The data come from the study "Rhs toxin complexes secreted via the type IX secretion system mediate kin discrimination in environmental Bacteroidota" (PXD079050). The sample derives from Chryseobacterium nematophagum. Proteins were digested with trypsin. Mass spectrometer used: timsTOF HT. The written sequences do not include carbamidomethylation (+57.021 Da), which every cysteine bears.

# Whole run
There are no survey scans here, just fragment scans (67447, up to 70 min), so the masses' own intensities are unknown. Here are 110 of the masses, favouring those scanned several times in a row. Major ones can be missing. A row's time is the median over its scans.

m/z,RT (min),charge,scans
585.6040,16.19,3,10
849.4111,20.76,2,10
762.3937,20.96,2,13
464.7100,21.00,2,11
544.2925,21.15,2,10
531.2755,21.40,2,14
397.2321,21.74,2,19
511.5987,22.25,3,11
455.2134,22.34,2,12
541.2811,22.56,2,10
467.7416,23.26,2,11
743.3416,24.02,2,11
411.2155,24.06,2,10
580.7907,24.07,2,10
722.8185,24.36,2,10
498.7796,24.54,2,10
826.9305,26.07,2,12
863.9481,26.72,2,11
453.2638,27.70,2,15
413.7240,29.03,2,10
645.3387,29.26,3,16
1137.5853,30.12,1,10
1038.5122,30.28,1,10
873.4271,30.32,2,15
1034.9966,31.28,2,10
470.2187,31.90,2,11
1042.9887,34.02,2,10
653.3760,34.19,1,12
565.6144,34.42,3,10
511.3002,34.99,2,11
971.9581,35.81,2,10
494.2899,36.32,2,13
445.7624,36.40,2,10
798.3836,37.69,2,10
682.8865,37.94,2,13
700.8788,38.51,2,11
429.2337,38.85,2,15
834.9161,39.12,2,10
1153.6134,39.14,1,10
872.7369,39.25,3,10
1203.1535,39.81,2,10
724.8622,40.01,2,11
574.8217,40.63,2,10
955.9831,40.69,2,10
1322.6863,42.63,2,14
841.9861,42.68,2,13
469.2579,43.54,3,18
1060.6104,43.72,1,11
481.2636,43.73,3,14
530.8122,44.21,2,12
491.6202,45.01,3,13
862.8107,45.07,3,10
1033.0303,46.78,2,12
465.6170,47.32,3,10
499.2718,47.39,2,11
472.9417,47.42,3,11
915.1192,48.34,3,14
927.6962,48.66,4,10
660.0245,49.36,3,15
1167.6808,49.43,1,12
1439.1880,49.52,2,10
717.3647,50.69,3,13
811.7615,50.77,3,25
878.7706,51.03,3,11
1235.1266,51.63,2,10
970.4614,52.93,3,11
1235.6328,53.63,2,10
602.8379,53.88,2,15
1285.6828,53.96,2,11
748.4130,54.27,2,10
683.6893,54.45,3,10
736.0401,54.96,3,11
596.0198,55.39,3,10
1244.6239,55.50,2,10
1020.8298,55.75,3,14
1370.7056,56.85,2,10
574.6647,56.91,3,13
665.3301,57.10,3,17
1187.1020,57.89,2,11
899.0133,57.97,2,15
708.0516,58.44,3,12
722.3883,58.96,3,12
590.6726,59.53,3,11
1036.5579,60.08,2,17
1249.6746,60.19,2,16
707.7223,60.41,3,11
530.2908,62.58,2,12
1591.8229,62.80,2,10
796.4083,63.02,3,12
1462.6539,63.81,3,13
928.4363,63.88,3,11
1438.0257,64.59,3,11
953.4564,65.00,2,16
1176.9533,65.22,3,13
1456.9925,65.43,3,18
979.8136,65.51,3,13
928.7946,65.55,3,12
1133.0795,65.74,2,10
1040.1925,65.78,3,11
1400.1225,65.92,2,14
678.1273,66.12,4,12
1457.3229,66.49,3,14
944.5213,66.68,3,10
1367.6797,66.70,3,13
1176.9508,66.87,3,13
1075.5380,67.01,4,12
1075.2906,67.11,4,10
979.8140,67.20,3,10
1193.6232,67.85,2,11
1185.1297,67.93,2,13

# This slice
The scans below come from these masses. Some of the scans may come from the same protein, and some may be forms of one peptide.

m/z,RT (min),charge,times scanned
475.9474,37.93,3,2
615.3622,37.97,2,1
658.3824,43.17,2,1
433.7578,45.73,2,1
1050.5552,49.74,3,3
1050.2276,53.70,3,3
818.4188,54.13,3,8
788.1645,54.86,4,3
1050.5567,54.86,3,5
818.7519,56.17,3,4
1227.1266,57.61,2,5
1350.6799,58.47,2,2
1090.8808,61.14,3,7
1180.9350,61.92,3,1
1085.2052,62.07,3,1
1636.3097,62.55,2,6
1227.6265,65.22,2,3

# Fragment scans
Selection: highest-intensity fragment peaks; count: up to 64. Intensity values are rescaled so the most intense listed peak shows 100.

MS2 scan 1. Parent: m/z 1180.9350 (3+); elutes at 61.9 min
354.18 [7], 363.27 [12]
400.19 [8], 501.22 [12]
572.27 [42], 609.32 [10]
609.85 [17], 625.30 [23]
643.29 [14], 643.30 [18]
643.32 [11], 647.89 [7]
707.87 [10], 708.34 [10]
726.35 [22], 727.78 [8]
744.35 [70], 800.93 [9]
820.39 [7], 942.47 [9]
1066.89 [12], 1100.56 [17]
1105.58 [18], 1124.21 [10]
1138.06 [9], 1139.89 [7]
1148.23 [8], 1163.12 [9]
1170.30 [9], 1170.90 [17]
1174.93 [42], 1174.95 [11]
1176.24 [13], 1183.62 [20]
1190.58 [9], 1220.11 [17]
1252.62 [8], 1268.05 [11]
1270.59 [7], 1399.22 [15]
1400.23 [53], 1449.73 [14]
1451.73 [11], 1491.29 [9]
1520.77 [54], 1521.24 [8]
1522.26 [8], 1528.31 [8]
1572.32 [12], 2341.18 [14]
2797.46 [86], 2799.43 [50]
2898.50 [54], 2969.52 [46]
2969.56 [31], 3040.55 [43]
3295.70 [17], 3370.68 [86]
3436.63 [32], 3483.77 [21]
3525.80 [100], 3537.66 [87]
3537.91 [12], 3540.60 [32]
Likeliest peptide: GLGN(+0.98)GTAATPFIVTNEITDSYTVLPGDDYIRLR, 85%; something unlisted, 15%
Source protein: Uncharacterized protein (D1632_06705, A0A3M7L999)
Peak identities: 609.32 is y10++; 942.47 is y16++; 2341.18 is y20; 2797.46 is y24; 1399.22 is y24++; 2898.50 is y25; 1449.73 is y25++; 2969.52 is y26; 3040.55 is y27; 1520.77 is y27++; 3370.68 is y31; 3483.77 is y32; 400.19 is b5; 501.22 is b6; 572.27 is b7; 643.30 is b8; 744.35 is b9; 3295.70 is y30-H2O; 625.30 is b8-H2O; 726.35 is b9-H2O; 1183.62 is b13-NH3; 1174.93 is precursor-H2O+++

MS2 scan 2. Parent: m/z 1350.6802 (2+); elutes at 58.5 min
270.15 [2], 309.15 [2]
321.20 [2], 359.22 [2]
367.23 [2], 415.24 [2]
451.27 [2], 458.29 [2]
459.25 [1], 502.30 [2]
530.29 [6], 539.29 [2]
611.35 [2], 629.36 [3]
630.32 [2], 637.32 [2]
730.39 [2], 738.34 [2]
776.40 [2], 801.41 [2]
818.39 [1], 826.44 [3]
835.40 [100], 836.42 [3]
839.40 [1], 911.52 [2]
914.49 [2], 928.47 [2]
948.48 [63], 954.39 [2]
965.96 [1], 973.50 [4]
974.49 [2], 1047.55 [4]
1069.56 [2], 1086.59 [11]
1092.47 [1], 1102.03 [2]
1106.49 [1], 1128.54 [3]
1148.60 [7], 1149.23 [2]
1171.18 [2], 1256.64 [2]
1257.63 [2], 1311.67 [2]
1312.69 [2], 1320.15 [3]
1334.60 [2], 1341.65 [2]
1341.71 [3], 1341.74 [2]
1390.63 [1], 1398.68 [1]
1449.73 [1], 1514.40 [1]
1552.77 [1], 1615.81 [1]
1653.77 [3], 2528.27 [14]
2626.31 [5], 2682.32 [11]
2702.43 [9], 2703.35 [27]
Likeliest peptide: ATPFIVTNEITDSYTVLPGDDYIR, 99%
Source protein: Uncharacterized protein (D1632_06705, A0A3M7L999)
Peak identities: 451.27 is y3; 738.34 is y6; 835.40 is y7; 948.48 is y8; 1047.55 is y9; 1148.60 is y10; 1311.67 is y11; 1398.68 is y12; 2528.27 is y22; 270.15 is b3; 530.29 is b5; 629.36 is b6; 973.50 is b9; 1086.59 is b10; 1552.77 is b14; 1653.77 is b15; 611.35 is b6-H2O; 826.44 is b8-H2O; 1069.56 is b10-NH3; 1341.65 is precursor-H2O++

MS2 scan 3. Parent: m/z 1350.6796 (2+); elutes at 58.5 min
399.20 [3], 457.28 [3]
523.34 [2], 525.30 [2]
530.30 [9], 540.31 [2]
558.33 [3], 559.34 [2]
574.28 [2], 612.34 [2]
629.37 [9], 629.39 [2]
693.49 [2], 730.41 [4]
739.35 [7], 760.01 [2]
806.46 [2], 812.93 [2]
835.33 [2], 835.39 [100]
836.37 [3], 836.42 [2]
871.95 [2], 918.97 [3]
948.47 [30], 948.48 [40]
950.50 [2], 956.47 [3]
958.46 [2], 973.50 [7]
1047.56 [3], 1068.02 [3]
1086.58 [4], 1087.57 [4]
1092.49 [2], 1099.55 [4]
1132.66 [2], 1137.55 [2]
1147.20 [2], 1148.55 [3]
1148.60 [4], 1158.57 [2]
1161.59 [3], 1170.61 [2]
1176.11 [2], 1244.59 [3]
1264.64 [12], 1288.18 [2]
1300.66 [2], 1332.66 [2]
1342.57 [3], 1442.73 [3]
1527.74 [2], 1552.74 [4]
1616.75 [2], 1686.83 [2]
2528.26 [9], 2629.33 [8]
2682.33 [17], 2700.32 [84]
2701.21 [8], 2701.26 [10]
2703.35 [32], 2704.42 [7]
Same precursor as scan 2 and at about the same time. Recurring here: that scan's b9, b10, b14, y7, y8, y9, y10 and y22.
Likeliest peptide: ATPFIVTNEITDSYTVLPGDDYIR, 90%
Source protein: Uncharacterized protein (D1632_06705, A0A3M7L999)
Peak identities: 835.39 is y7; 948.48 is y8; 1047.56 is y9; 1148.60 is y10; 2528.26 is y22; 1264.64 is y22++; 2629.33 is y23; 530.30 is b5; 629.37 is b6; 730.41 is b7; 973.50 is b9; 1086.58 is b10; 1552.74 is b14; 399.20 is b4-H2O; 956.47 is b9-NH3; 1170.61 is b11-NH3; 457.28 is int. PFIV; 558.33 is int. PFIVT

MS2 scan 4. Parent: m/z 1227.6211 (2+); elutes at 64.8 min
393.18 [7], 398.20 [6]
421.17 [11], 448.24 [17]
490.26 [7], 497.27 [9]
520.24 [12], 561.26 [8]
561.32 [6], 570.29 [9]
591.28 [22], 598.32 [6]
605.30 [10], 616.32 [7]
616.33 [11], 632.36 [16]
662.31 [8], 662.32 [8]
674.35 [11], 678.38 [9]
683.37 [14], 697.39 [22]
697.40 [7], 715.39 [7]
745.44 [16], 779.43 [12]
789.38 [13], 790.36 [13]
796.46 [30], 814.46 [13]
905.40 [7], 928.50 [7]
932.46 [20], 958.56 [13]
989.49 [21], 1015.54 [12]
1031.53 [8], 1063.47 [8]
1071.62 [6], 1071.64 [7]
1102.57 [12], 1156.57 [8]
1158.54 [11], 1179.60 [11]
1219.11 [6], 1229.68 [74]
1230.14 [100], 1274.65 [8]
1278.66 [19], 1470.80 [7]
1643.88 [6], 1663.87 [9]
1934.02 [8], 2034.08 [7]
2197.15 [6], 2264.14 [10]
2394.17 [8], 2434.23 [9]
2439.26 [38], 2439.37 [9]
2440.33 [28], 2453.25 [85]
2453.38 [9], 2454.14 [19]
Likeliest peptide: DAAYVAAQNGTIVFVNTLDGSAAGK with an M+1 precursor, 55%; DAAYVAAQN(+0.98)GTIVFVNTLDGSAAGK, 25%; DAAYVAAQ(+0.98)NGTIVFVNTLDGSAAGK, 10%
Source protein: Uncharacterized protein (D1632_06705, A0A3M7L999)
Peak identities for the leading candidate: 490.26 is y6; 605.30 is y7; 1179.60 is y12; 1278.66 is y13; 1663.87 is y17; 1934.02 is y20; 421.17 is b4; 520.24 is b5; 591.28 is b6; 662.32 is b7; 790.36 is b8; 1274.65 is b13; 1158.54 is b12-NH3; 393.18 is a4; 2453.25 is precursor

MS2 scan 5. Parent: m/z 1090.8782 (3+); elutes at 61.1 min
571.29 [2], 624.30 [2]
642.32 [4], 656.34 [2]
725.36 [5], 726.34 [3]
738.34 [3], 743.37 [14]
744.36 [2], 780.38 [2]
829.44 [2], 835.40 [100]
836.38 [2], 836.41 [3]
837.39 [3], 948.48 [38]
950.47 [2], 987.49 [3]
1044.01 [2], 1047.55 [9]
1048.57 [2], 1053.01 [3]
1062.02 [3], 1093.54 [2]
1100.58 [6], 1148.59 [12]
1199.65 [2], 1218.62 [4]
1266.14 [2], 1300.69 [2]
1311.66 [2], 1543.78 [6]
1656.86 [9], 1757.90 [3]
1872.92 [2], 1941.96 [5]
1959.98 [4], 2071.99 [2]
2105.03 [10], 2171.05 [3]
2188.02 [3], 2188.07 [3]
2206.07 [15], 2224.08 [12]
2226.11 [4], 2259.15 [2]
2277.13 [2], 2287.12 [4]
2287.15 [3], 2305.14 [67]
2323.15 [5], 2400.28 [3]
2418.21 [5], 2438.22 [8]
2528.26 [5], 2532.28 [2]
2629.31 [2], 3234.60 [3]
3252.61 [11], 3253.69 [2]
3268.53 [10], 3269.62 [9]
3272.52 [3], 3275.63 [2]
Compared with scan 2, this peptide measures about 570.27 Da heavier. Shared peaks include that scan's y6, y7, y8, y9, y10, y11 and y22. Shifted by that mass: that scan's b5 to 1100.58 (b12 here), b6 to 1199.65 (b13 here), b9 to 1543.78 (b16 here), b10 to 1656.86 (b17 here), b15 to 2224.08 (b22 here).
Likeliest peptide: GLGNGTAATPFIVTNEITDSYTVLPGDDYIR, 99%
Source protein: Uncharacterized protein (D1632_06705, A0A3M7L999)
Peak identities: 738.34 is y6; 835.40 is y7; 948.48 is y8; 1047.55 is y9; 1148.59 is y10; 1311.66 is y11; 656.34 is y11++; 2071.99 is y18; 2171.05 is y19; 2528.26 is y22; 2629.31 is y23; 571.29 is b7; 642.32 is b8; 743.37 is b9; 987.49 is b11; 1100.58 is b12; 1199.65 is b13; 1300.69 is b14; 1543.78 is b16; 1656.86 is b17; 1757.90 is b18; 1872.92 is b19; 1959.98 is b20; 2224.08 is b22; 2323.15 is b23; 624.30 is b8-H2O; 725.36 is b9-H2O; 726.34 is b9-NH3; 1941.96 is b20-H2O; 2105.03 is b21-H2O; 2206.07 is b22-H2O; 2305.14 is b23-H2O; 2418.21 is b24-H2O

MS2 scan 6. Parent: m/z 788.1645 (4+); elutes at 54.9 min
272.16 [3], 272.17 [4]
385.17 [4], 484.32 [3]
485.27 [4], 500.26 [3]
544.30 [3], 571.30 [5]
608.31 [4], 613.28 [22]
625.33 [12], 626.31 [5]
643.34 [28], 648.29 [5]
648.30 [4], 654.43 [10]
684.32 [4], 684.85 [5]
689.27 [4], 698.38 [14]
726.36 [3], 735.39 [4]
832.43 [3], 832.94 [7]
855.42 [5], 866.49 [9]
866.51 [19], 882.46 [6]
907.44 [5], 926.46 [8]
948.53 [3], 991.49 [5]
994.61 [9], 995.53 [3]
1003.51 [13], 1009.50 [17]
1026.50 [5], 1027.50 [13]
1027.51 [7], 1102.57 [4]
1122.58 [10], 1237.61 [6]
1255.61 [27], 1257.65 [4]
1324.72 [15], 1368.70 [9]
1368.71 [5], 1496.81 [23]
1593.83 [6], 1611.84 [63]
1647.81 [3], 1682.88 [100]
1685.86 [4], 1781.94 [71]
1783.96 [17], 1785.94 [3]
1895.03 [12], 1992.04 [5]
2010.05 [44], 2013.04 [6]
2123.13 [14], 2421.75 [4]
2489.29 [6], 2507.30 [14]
Likeliest peptide: VGINTSAPDATLDIVAN(+0.98)TADNTKPDGLLVPR, 98%
Source protein: Uncharacterized protein (D1632_06705, A0A3M7L999)
Peak identities: 272.17 is y2; 484.32 is y4; 654.43 is y6; 866.51 is y8; 994.61 is y9; 1324.72 is y12; 698.38 is y13++; 1496.81 is y14; 1611.84 is y15; 1682.88 is y16; 1781.94 is y17; 1895.03 is y18; 2010.05 is y19; 2123.13 is y20; 2507.30 is y24; 485.27 is b5; 643.34 is b7; 855.42 is b9; 926.46 is b10; 1027.51 is b11; 1255.61 is b13; 1368.70 is b14; 1593.83 is y15-H2O; 832.94 is y16-H2O++; 1992.04 is y19-H2O; 2489.29 is y24-H2O; 625.33 is b7-H2O; 626.31 is b7-NH3; 1009.50 is b11-H2O; 1122.58 is b12-H2O; 1237.61 is b13-H2O; 385.17 is int. PDAT; 613.28 is int. PDATLD

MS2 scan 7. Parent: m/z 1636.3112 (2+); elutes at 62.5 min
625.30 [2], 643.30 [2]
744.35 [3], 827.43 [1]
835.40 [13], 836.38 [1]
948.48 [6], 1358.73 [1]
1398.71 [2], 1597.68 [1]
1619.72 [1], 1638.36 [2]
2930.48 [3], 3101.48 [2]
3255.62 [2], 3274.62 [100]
Against scan 5, this peptide measures about 1.00 Da heavier. The peaks in common include scan 5's y7 and y8. Moved by the same mass: scan 5's b8 to 643.30, b9 to 744.35.
Likeliest peptide: GLGN(+0.98)GTAATPFIVTNEITDSYTVLPGDDYIR, 50%; something unlisted, 50%
Source protein: Uncharacterized protein (D1632_06705, A0A3M7L999), if the peptide is right
Peak identities: 835.40 is y7; 948.48 is y8; 1398.71 is y12; 3101.48 is y29; 643.30 is b8; 744.35 is b9; 625.30 is b8-H2O

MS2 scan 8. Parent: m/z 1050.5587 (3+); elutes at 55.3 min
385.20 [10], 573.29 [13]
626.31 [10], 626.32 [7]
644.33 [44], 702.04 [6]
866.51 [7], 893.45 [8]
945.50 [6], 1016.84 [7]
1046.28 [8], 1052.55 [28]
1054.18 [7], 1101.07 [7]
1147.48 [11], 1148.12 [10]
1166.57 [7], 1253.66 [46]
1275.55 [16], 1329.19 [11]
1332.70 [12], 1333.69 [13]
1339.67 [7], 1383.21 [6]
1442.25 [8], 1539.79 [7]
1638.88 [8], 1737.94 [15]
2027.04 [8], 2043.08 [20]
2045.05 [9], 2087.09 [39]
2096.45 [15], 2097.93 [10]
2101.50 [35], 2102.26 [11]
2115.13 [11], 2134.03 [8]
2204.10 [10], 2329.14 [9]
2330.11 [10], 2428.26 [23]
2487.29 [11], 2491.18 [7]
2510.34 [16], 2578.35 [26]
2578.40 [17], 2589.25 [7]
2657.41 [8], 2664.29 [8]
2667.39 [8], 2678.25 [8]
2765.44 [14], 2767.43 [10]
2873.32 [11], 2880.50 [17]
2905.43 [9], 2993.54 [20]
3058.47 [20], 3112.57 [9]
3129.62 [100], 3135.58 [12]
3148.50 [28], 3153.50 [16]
Likeliest peptide: VGIN(+0.98)TSAPDATLDIVANTADNTKPDGLLVPR, 85%; something unlisted, 15%
Source protein: Uncharacterized protein (D1632_06705, A0A3M7L999)
Peak identities: 866.51 is y8; 1253.66 is y24++; 1332.70 is y26++; 2765.44 is y27; 1383.21 is y27++; 2880.50 is y28; 2993.54 is y29; 385.20 is b4; 573.29 is b6; 644.33 is b7; 1539.79 is b16; 626.32 is b7-H2O

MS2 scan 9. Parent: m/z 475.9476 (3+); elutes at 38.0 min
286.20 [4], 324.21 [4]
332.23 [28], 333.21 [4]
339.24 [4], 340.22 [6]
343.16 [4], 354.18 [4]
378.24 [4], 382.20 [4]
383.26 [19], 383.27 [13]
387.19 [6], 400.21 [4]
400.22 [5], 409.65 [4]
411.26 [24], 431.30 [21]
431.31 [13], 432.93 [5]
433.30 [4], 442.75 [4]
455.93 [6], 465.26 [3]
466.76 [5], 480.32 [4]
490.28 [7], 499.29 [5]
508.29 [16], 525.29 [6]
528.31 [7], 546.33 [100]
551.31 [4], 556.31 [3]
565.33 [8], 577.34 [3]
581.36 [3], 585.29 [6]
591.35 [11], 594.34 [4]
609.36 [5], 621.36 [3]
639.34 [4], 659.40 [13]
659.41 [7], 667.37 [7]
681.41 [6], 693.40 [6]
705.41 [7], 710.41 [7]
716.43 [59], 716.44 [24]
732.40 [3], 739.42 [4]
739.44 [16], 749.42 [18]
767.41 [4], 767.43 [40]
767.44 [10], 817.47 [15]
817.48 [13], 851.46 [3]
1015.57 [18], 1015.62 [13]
Likeliest peptide: T(-18.01)LTLPTTGIDVGKK, 45%; TLT(-18.01)LPTTGIDVGKK, 45%; something unlisted, 10%
These differ only in where the modification sits.
Source protein: Uncharacterized protein (D1632_06705, A0A3M7L999)
Peak identities for the leading candidate: 332.23 is y3; 431.30 is y4; 546.33 is y5; 659.40 is y6; 716.43 is y7; 817.47 is y8; 1015.57 is y10; 508.29 is y10++; 411.26 is b4; 609.36 is b6; 710.41 is b7; 767.43 is b8; 528.31 is y5-H2O; 499.29 is y10-H2O++; 556.31 is y11-NH3++; 591.35 is b6-H2O; 749.42 is b8-H2O; 383.26 is a4; 387.19 is int. TGID; 400.22 is int. DVGK; 585.29 is int. PTTGID

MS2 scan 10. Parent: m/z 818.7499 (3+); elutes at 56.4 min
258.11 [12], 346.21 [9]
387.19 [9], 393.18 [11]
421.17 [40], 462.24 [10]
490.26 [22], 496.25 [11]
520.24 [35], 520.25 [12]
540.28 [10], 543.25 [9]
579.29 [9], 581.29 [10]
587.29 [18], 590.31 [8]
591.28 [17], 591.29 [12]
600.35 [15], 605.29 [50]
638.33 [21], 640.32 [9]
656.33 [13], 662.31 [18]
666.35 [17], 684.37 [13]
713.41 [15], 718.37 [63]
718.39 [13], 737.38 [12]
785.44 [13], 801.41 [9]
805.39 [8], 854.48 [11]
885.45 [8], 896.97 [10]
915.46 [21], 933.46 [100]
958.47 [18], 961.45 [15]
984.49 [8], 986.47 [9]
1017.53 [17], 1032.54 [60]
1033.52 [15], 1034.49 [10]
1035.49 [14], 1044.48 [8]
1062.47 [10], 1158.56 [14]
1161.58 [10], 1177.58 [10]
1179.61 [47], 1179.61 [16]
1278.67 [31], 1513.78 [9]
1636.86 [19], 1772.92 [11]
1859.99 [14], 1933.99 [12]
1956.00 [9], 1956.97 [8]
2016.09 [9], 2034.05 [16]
Likeliest peptide: DAAYVAAQNGTIVFVNTLDGSAAGK with an M+1 precursor, 25%; DAAYVAAQN(+0.98)GTIVFVNTLDGSAAGK, 10%; something unlisted, 65%
The extra dalton could be deamidation or an isotope peak.
Source protein: Uncharacterized protein (D1632_06705, A0A3M7L999), if the peptide is right
Peak identities for the leading candidate: 346.21 is y4; 490.26 is y6; 605.29 is y7; 718.37 is y8; 933.46 is y10; 1032.54 is y11; 1179.61 is y12; 590.31 is y12++; 1278.67 is y13; 1933.99 is y20; 258.11 is b3; 421.17 is b4; 520.24 is b5; 591.28 is b6; 662.31 is b7; 961.45 is b10; 1062.47 is b11; 587.29 is y7-H2O; 801.41 is y9-H2O; 915.46 is y10-H2O; 1161.58 is y12-H2O; 1044.48 is b11-H2O; 1158.56 is b12-NH3; 393.18 is a4; 1034.49 is a11; 387.19 is int. TLDG; 462.24 is int. FVNT; 1035.49 is a11 isotope

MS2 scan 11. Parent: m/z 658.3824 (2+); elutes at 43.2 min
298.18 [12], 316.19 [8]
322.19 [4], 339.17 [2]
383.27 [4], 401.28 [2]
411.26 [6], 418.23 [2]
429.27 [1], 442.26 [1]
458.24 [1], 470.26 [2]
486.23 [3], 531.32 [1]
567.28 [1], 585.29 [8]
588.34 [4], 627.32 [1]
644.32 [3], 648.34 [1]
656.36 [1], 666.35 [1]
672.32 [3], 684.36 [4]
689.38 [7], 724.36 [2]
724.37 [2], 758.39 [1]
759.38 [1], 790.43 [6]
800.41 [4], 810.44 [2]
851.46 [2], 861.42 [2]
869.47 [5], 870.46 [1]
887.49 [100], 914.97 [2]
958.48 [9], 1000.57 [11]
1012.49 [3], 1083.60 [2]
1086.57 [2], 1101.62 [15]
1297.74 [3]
Likeliest peptide: TLTLPTTGIDVGK, 99%
Source protein: Uncharacterized protein (D1632_06705, A0A3M7L999)
Peak identities: 418.23 is y4; 531.32 is y5; 588.34 is y6; 689.38 is y7; 790.43 is y8; 887.49 is y9; 1000.57 is y10; 1101.62 is y11; 316.19 is b3; 429.27 is b4; 869.47 is y9-H2O; 870.46 is y9-NH3; 1083.60 is y11-H2O; 298.18 is b3-H2O; 411.26 is b4-H2O; 401.28 is a4; 470.26 is int. PTTGI; 585.29 is int. PTTGID

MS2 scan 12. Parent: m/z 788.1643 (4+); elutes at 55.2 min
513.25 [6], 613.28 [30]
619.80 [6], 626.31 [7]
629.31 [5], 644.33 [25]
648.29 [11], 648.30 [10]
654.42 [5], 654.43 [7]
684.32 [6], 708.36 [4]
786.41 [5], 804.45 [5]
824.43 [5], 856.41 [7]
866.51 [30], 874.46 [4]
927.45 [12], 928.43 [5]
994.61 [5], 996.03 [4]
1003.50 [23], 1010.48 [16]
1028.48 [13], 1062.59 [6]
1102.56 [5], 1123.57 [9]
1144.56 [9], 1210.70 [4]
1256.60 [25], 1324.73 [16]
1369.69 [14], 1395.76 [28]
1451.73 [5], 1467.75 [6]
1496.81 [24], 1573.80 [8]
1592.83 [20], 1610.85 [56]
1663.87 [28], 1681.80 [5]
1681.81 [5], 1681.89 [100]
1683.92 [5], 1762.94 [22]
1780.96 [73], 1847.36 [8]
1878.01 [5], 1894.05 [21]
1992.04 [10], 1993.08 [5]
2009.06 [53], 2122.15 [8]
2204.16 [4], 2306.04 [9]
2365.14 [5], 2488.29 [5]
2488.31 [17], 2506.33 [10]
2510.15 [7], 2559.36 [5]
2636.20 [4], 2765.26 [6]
Same precursor as scan 6 and at about the same time. A modification may sit on another residue here, which would move the fragments between the two sites. Shared peaks include that scan's y6, y8, y9, y12 and y14.
Likeliest peptide: VGIN(+0.98)TSAPDATLDIVANTADNTKPDGLLVPR, 90%
Source protein: Uncharacterized protein (D1632_06705, A0A3M7L999)
Peak identities: 654.43 is y6; 866.51 is y8; 994.61 is y9; 1324.73 is y12; 1395.76 is y13; 1496.81 is y14; 1610.85 is y15; 1681.89 is y16; 1780.96 is y17; 1894.05 is y18; 2009.06 is y19; 2122.15 is y20; 2506.33 is y24; 644.33 is b7; 856.41 is b9; 927.45 is b10; 1028.48 is b11; 1256.60 is b13; 1369.69 is b14; 1592.83 is y15-H2O; 1663.87 is y16-H2O; 1762.94 is y17-H2O; 1992.04 is y19-NH3; 996.03 is y19-H2O++; 2488.31 is y24-H2O; 2559.36 is y25-H2O; 626.31 is b7-H2O; 1010.48 is b11-H2O; 1123.57 is b12-H2O; 1451.73 is b15-NH3; 613.28 is int. PDATLD

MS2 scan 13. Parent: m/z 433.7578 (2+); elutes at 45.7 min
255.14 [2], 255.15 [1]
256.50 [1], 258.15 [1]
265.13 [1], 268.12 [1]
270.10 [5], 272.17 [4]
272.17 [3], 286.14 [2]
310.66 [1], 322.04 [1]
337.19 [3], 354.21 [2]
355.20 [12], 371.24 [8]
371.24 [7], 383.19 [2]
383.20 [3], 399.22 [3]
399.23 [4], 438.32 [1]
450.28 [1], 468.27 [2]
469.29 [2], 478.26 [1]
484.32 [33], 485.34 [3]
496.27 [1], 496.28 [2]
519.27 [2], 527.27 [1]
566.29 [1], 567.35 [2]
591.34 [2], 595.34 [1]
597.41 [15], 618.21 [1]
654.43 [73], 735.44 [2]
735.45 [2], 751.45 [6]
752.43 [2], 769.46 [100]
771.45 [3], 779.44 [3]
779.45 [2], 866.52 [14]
Relative to scan 6, the neutral mass is about 2283.13 Da lighter. Shared peaks include that scan's y2, y4 and y6.
Likeliest peptide: PDGLLVPR, 99%
Source protein: Uncharacterized protein (D1632_06705, A0A3M7L999)
Peak identities: 272.17 is y2; 371.24 is y3; 484.32 is y4; 597.41 is y5; 654.43 is y6; 769.46 is y7; 270.10 is b3; 383.20 is b4; 496.27 is b5; 595.34 is b6; 255.14 is y2-NH3; 354.21 is y3-NH3; 751.45 is y7-H2O; 752.43 is y7-NH3; 478.26 is b5-H2O; 355.20 is a4; 567.35 is a6; 866.52 is precursor; 286.14 is int. DGL

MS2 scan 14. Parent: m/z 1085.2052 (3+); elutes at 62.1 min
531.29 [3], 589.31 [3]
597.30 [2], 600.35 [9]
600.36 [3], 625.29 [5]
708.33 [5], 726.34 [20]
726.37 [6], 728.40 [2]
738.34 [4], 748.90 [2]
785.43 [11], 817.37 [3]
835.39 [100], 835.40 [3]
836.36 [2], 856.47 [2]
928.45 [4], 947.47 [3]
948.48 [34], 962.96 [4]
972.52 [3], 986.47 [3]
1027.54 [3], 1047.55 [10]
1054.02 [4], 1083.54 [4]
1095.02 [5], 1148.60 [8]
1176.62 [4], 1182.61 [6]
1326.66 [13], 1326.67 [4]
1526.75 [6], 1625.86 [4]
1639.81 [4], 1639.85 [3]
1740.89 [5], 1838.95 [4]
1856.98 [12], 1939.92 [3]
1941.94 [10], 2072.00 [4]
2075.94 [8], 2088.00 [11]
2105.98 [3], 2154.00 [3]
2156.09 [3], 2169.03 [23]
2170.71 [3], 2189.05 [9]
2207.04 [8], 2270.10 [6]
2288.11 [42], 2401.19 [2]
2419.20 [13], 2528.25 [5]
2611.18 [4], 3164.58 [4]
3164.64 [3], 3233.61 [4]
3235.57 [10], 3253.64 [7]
Likeliest peptide: GLGN(-17.03)GTAATPFIVTNEITDSYTVLPGDDYIR, 35%; something unlisted, 65%
Source protein: Uncharacterized protein (D1632_06705, A0A3M7L999), if the peptide is right
Peak identities: 738.34 is y6; 835.39 is y7; 948.48 is y8; 1047.55 is y9; 1148.60 is y10; 2072.00 is y18; 2528.25 is y22; 625.29 is b8; 726.34 is b9; 1083.54 is b12; 1182.61 is b13; 1526.75 is b16; 1639.85 is b17; 1740.89 is b18; 2105.98 is b21; 2207.04 is b22; 2419.20 is b24; 817.37 is y7-H2O; 2154.00 is y19-NH3; 708.33 is b9-H2O; 2088.00 is b21-H2O; 2189.05 is b22-H2O; 2288.11 is b23-H2O; 2401.19 is b24-H2O; 597.30 is a8

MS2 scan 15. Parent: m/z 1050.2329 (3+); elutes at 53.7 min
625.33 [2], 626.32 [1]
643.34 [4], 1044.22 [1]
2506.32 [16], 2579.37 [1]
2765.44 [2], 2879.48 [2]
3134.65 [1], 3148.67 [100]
Compared with scan 8, the neutral mass is about 0.98 Da lighter. The peaks in common include scan 8's y27. Shifted by that mass: that scan's b7 to 643.34, y28 to 2879.48.
Likeliest peptide: VGINTSAPDATLDIVANTADNTKPDGLLVPR, 60%; something unlisted, 40%
Source protein: Uncharacterized protein (D1632_06705, A0A3M7L999), if the peptide is right
Peak identities: 2506.32 is y24; 2765.44 is y27; 2879.48 is y28; 643.34 is b7; 625.33 is b7-H2O; 626.32 is b7-NH3; 1044.22 is precursor-H2O+++; 3148.67 is precursor

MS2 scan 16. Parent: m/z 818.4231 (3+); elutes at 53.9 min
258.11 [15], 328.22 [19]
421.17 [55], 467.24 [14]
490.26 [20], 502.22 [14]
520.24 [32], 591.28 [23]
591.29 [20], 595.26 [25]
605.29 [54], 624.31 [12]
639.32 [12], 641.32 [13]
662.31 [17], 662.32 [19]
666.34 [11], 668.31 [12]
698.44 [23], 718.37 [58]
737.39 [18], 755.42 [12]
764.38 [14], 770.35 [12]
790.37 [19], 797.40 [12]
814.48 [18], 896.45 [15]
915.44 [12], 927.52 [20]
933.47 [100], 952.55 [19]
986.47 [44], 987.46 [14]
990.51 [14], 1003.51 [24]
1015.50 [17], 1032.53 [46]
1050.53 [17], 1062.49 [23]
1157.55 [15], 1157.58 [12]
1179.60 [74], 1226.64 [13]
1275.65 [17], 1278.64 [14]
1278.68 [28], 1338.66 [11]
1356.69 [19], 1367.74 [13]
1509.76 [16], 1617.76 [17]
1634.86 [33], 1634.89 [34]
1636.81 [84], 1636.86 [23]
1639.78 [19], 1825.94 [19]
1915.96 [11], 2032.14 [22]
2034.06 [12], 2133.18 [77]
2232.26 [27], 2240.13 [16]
Likeliest peptide: DAAYVAAQNGTIVFVNTLDGSAAGK, 99%
Source protein: Uncharacterized protein (D1632_06705, A0A3M7L999)
Peak identities: 490.26 is y6; 605.29 is y7; 718.37 is y8; 933.47 is y10; 467.24 is y10++; 1032.53 is y11; 1179.60 is y12; 1278.68 is y13; 258.11 is b3; 421.17 is b4; 520.24 is b5; 591.28 is b6; 662.31 is b7; 790.37 is b8; 1062.49 is b11; 1015.50 is y11-NH3; 502.22 is b5-H2O; 1157.55 is b12-H2O

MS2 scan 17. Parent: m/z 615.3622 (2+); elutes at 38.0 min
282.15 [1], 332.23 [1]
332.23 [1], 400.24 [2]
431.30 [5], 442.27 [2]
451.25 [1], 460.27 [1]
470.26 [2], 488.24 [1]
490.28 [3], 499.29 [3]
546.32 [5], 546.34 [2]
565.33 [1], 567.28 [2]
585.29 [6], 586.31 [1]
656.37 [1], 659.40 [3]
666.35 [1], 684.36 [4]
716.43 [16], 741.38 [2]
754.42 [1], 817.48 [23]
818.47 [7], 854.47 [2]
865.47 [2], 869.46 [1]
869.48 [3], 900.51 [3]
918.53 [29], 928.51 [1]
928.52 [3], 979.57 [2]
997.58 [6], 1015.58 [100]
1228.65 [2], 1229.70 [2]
Likeliest peptide: TLPTTGIDVGKK, 99%
Source protein: Uncharacterized protein (D1632_06705, A0A3M7L999)
Peak identities: 332.23 is y3; 431.30 is y4; 546.32 is y5; 659.40 is y6; 716.43 is y7; 817.48 is y8; 918.53 is y9; 1015.58 is y10; 400.24 is y8-H2O++; 900.51 is y9-H2O; 451.25 is y9-NH3++; 997.58 is y10-H2O; 499.29 is y10-H2O++; 470.26 is int. PTTGI; 585.29 is int. PTTGID

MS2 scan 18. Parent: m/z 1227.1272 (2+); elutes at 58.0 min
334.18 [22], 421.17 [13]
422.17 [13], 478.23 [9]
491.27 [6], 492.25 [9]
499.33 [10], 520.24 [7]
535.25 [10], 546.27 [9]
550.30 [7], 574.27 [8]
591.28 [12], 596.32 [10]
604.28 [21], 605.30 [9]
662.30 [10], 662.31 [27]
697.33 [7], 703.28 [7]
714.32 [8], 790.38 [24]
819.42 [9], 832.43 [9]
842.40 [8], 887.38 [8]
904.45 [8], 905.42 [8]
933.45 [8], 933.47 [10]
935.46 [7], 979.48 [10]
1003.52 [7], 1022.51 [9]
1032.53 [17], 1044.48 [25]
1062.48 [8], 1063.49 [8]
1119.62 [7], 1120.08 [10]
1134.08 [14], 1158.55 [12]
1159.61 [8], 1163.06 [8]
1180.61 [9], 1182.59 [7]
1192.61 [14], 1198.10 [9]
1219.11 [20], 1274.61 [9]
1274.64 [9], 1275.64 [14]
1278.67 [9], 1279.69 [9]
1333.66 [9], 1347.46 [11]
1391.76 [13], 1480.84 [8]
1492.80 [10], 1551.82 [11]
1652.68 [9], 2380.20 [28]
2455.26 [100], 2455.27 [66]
Same neutral mass as scan 16, at another charge, but 4 min later. Recurring here: that scan's b5, b6, b7, b8, b11, y10, y11 and y13.
Likeliest peptide: DAAYVAAQNGTIVFVNTLDGSAAGK, 99%
Source protein: Uncharacterized protein (D1632_06705, A0A3M7L999)
Peak identities: 819.42 is y9; 933.47 is y10; 1032.53 is y11; 1278.67 is y13; 1391.76 is y14; 1492.80 is y15; 832.43 is y17++; 1134.08 is y23++; 421.17 is b4; 520.24 is b5; 591.28 is b6; 662.31 is b7; 790.38 is b8; 1062.48 is b11; 1274.64 is b13; 887.38 is b9-NH3; 1044.48 is b11-H2O; 1158.55 is b12-NH3; 492.25 is a5; 334.18 is int. AYV; 1063.49 is b11 isotope

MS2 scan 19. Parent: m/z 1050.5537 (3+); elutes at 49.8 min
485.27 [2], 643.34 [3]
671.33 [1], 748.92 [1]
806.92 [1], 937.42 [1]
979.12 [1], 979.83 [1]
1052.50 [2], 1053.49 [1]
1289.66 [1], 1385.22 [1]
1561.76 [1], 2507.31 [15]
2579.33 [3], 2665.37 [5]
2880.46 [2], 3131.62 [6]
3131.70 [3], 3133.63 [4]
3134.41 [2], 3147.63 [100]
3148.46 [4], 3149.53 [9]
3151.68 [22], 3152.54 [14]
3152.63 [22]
Likeliest peptide: VGINTSAPDATLDIVAN(+0.98)TADNTKPDGLLVPR, 35%; VGINTSAPDATLDIVANTADN(+0.98)TKPDGLLVPR, 5%; something unlisted, 60%
These differ only in where the modification sits.
Source protein: Uncharacterized protein (D1632_06705, A0A3M7L999), if the peptide is right
Peak identities for the leading candidate: 748.92 is y14++; 2507.31 is y24; 1289.66 is y25++; 2665.37 is y26; 2880.46 is y28; 485.27 is b5; 643.34 is b7

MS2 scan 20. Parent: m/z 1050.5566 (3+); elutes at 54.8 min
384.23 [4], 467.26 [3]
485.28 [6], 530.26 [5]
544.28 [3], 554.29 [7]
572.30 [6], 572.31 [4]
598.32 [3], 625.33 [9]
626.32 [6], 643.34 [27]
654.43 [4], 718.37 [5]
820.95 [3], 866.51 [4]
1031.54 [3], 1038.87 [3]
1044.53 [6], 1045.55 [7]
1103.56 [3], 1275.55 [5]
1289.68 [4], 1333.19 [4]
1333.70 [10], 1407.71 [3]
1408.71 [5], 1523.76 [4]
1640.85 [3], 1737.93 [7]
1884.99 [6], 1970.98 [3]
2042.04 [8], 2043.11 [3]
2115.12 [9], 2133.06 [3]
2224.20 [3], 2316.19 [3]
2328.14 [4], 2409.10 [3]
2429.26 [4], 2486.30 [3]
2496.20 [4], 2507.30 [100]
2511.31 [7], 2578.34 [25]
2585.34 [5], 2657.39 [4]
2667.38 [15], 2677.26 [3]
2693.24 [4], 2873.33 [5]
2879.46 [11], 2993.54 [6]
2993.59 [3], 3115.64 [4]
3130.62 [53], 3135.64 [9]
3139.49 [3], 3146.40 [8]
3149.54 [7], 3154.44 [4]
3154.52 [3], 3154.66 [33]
Likeliest peptide: VGINTSAPDATLDIVANTADN(+0.98)TKPDGLLVPR, 45%; VGINTSAPDATLDIVAN(+0.98)TADNTKPDGLLVPR, 35%; something unlisted, 20%
These differ only in where the modification sits.
Source protein: Uncharacterized protein (D1632_06705, A0A3M7L999), if the peptide is right
Peak identities for the leading candidate: 654.43 is y6; 866.51 is y8; 2224.20 is y21; 2507.30 is y24; 2578.34 is y25; 1289.68 is y25++; 1333.19 is y26++; 2993.54 is y29; 384.23 is b4; 485.28 is b5; 572.30 is b6; 643.34 is b7; 2496.20 is b25; 467.26 is b5-H2O; 554.29 is b6-H2O; 625.33 is b7-H2O; 626.32 is b7-NH3; 1333.70 is y26++ isotope

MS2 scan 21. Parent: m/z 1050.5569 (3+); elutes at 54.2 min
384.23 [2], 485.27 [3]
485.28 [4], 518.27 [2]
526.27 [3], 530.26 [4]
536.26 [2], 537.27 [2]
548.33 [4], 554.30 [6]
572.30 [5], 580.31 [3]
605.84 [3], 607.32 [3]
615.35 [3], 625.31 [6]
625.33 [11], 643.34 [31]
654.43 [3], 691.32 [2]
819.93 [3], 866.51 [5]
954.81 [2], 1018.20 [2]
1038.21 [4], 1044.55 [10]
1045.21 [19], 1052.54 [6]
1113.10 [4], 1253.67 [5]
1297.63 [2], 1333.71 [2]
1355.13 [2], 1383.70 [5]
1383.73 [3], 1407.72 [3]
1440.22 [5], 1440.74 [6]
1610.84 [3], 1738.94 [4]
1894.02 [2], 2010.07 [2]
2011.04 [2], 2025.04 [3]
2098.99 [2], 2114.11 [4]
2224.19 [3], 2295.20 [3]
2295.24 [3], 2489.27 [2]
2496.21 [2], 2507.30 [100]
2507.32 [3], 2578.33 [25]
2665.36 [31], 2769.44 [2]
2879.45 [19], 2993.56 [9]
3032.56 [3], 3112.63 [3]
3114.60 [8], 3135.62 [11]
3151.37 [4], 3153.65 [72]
Same neutral mass as scan 6, in a different charge state. A modification may sit on another residue here, which would move the fragments between the two sites. Shared peaks include scan 6's b5, b7, y6, y8, y19 and y24.
Likeliest peptide: VGINTSAPDATLDIVANTADN(+0.98)TKPDGLLVPR, 80%; something unlisted, 20%
Source protein: Uncharacterized protein (D1632_06705, A0A3M7L999), if the peptide is right
Peak identities: 654.43 is y6; 866.51 is y8; 548.33 is y10++; 605.84 is y11++; 2010.07 is y19; 2224.19 is y21; 2295.24 is y22; 2507.30 is y24; 2578.33 is y25; 2665.36 is y26; 1383.70 is y27++; 1440.74 is y28++; 2993.56 is y29; 384.23 is b4; 485.27 is b5; 572.30 is b6; 643.34 is b7; 2496.21 is b25; 2489.27 is y24-H2O; 3032.56 is y30-H2O; 554.30 is b6-H2O; 625.33 is b7-H2O; 615.35 is a7; 1044.55 is precursor-H2O+++

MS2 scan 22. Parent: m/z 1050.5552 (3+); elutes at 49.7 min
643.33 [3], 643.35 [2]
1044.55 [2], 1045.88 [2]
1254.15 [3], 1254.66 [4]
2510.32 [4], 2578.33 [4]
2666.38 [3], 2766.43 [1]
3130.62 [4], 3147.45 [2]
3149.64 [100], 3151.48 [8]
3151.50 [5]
Likeliest peptide: VGINTSAPDATLDIVANTADN(+0.98)TKPDGLLVPR, 25%; VGINTSAPDATLDIVAN(+0.98)TADNTKPDGLLVPR, 25%; something unlisted, 50%
These differ only in where the modification sits.
Source protein: Uncharacterized protein (D1632_06705, A0A3M7L999), if the peptide is right
Peak identities for the leading candidate: 1254.15 is y24++; 2578.33 is y25; 2766.43 is y27; 643.35 is b7; 1044.55 is precursor-H2O+++; 3149.64 is precursor; 1254.66 is y24++ isotope

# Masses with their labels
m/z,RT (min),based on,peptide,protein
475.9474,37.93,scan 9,T(-18.01)LTLPTTGIDVGKK (site uncertain),Uncharacterized protein (A0A3M7L999)
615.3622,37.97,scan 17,TLPTTGIDVGKK,Uncharacterized protein (A0A3M7L999)
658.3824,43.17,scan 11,TLTLPTTGIDVGK,Uncharacterized protein (A0A3M7L999)
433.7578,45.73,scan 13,PDGLLVPR,Uncharacterized protein (A0A3M7L999)
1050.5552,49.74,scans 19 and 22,VGINTSAPDATLDIVAN(+0.98)TADNTKPDGLLVPR (only a guess),"Uncharacterized protein (A0A3M7L999), if the peptide is right"
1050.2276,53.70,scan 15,VGINTSAPDATLDIVANTADNTKPDGLLVPR (uncertain),"Uncharacterized protein (A0A3M7L999), if the peptide is right"
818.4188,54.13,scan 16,DAAYVAAQNGTIVFVNTLDGSAAGK,Uncharacterized protein (A0A3M7L999)
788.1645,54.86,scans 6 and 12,VGINTSAPDATLDIVAN(+0.98)TADNTKPDGLLVPR,Uncharacterized protein (A0A3M7L999)
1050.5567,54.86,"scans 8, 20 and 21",VGIN(+0.98)TSAPDATLDIVANTADNTKPDGLLVPR,Uncharacterized protein (A0A3M7L999)
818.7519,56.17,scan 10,DAAYVAAQNGTIVFVNTLDGSAAGK with an M+1 precursor (only a guess),"Uncharacterized protein (A0A3M7L999), if the peptide is right"
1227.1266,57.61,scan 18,DAAYVAAQNGTIVFVNTLDGSAAGK,Uncharacterized protein (A0A3M7L999)
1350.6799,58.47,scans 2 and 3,ATPFIVTNEITDSYTVLPGDDYIR,Uncharacterized protein (A0A3M7L999)
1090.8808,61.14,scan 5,GLGNGTAATPFIVTNEITDSYTVLPGDDYIR,Uncharacterized protein (A0A3M7L999)
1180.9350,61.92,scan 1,GLGN(+0.98)GTAATPFIVTNEITDSYTVLPGDDYIRLR,Uncharacterized protein (A0A3M7L999)
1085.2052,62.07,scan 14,GLGN(-17.03)GTAATPFIVTNEITDSYTVLPGDDYIR (only a guess),"Uncharacterized protein (A0A3M7L999), if the peptide is right"
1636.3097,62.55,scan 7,GLGN(+0.98)GTAATPFIVTNEITDSYTVLPGDDYIR (uncertain),"Uncharacterized protein (A0A3M7L999), if the peptide is right"
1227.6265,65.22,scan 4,DAAYVAAQNGTIVFVNTLDGSAAGK with an M+1 precursor (modification uncertain),Uncharacterized protein (A0A3M7L999)

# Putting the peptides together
- Scans 1, 2, 3, 4, 5, 6, 8, 9, 11, 12, 13, 16, 17 and 18: 9 peptides of Uncharacterized protein (D1632_06705, A0A3M7L999). These scans cover residues 25-55, 65-89, 110-142 and 149-162 of its 209 residues. Scans 7, 10, 14, 15, 19, 20, 21 and 22 may belong here too.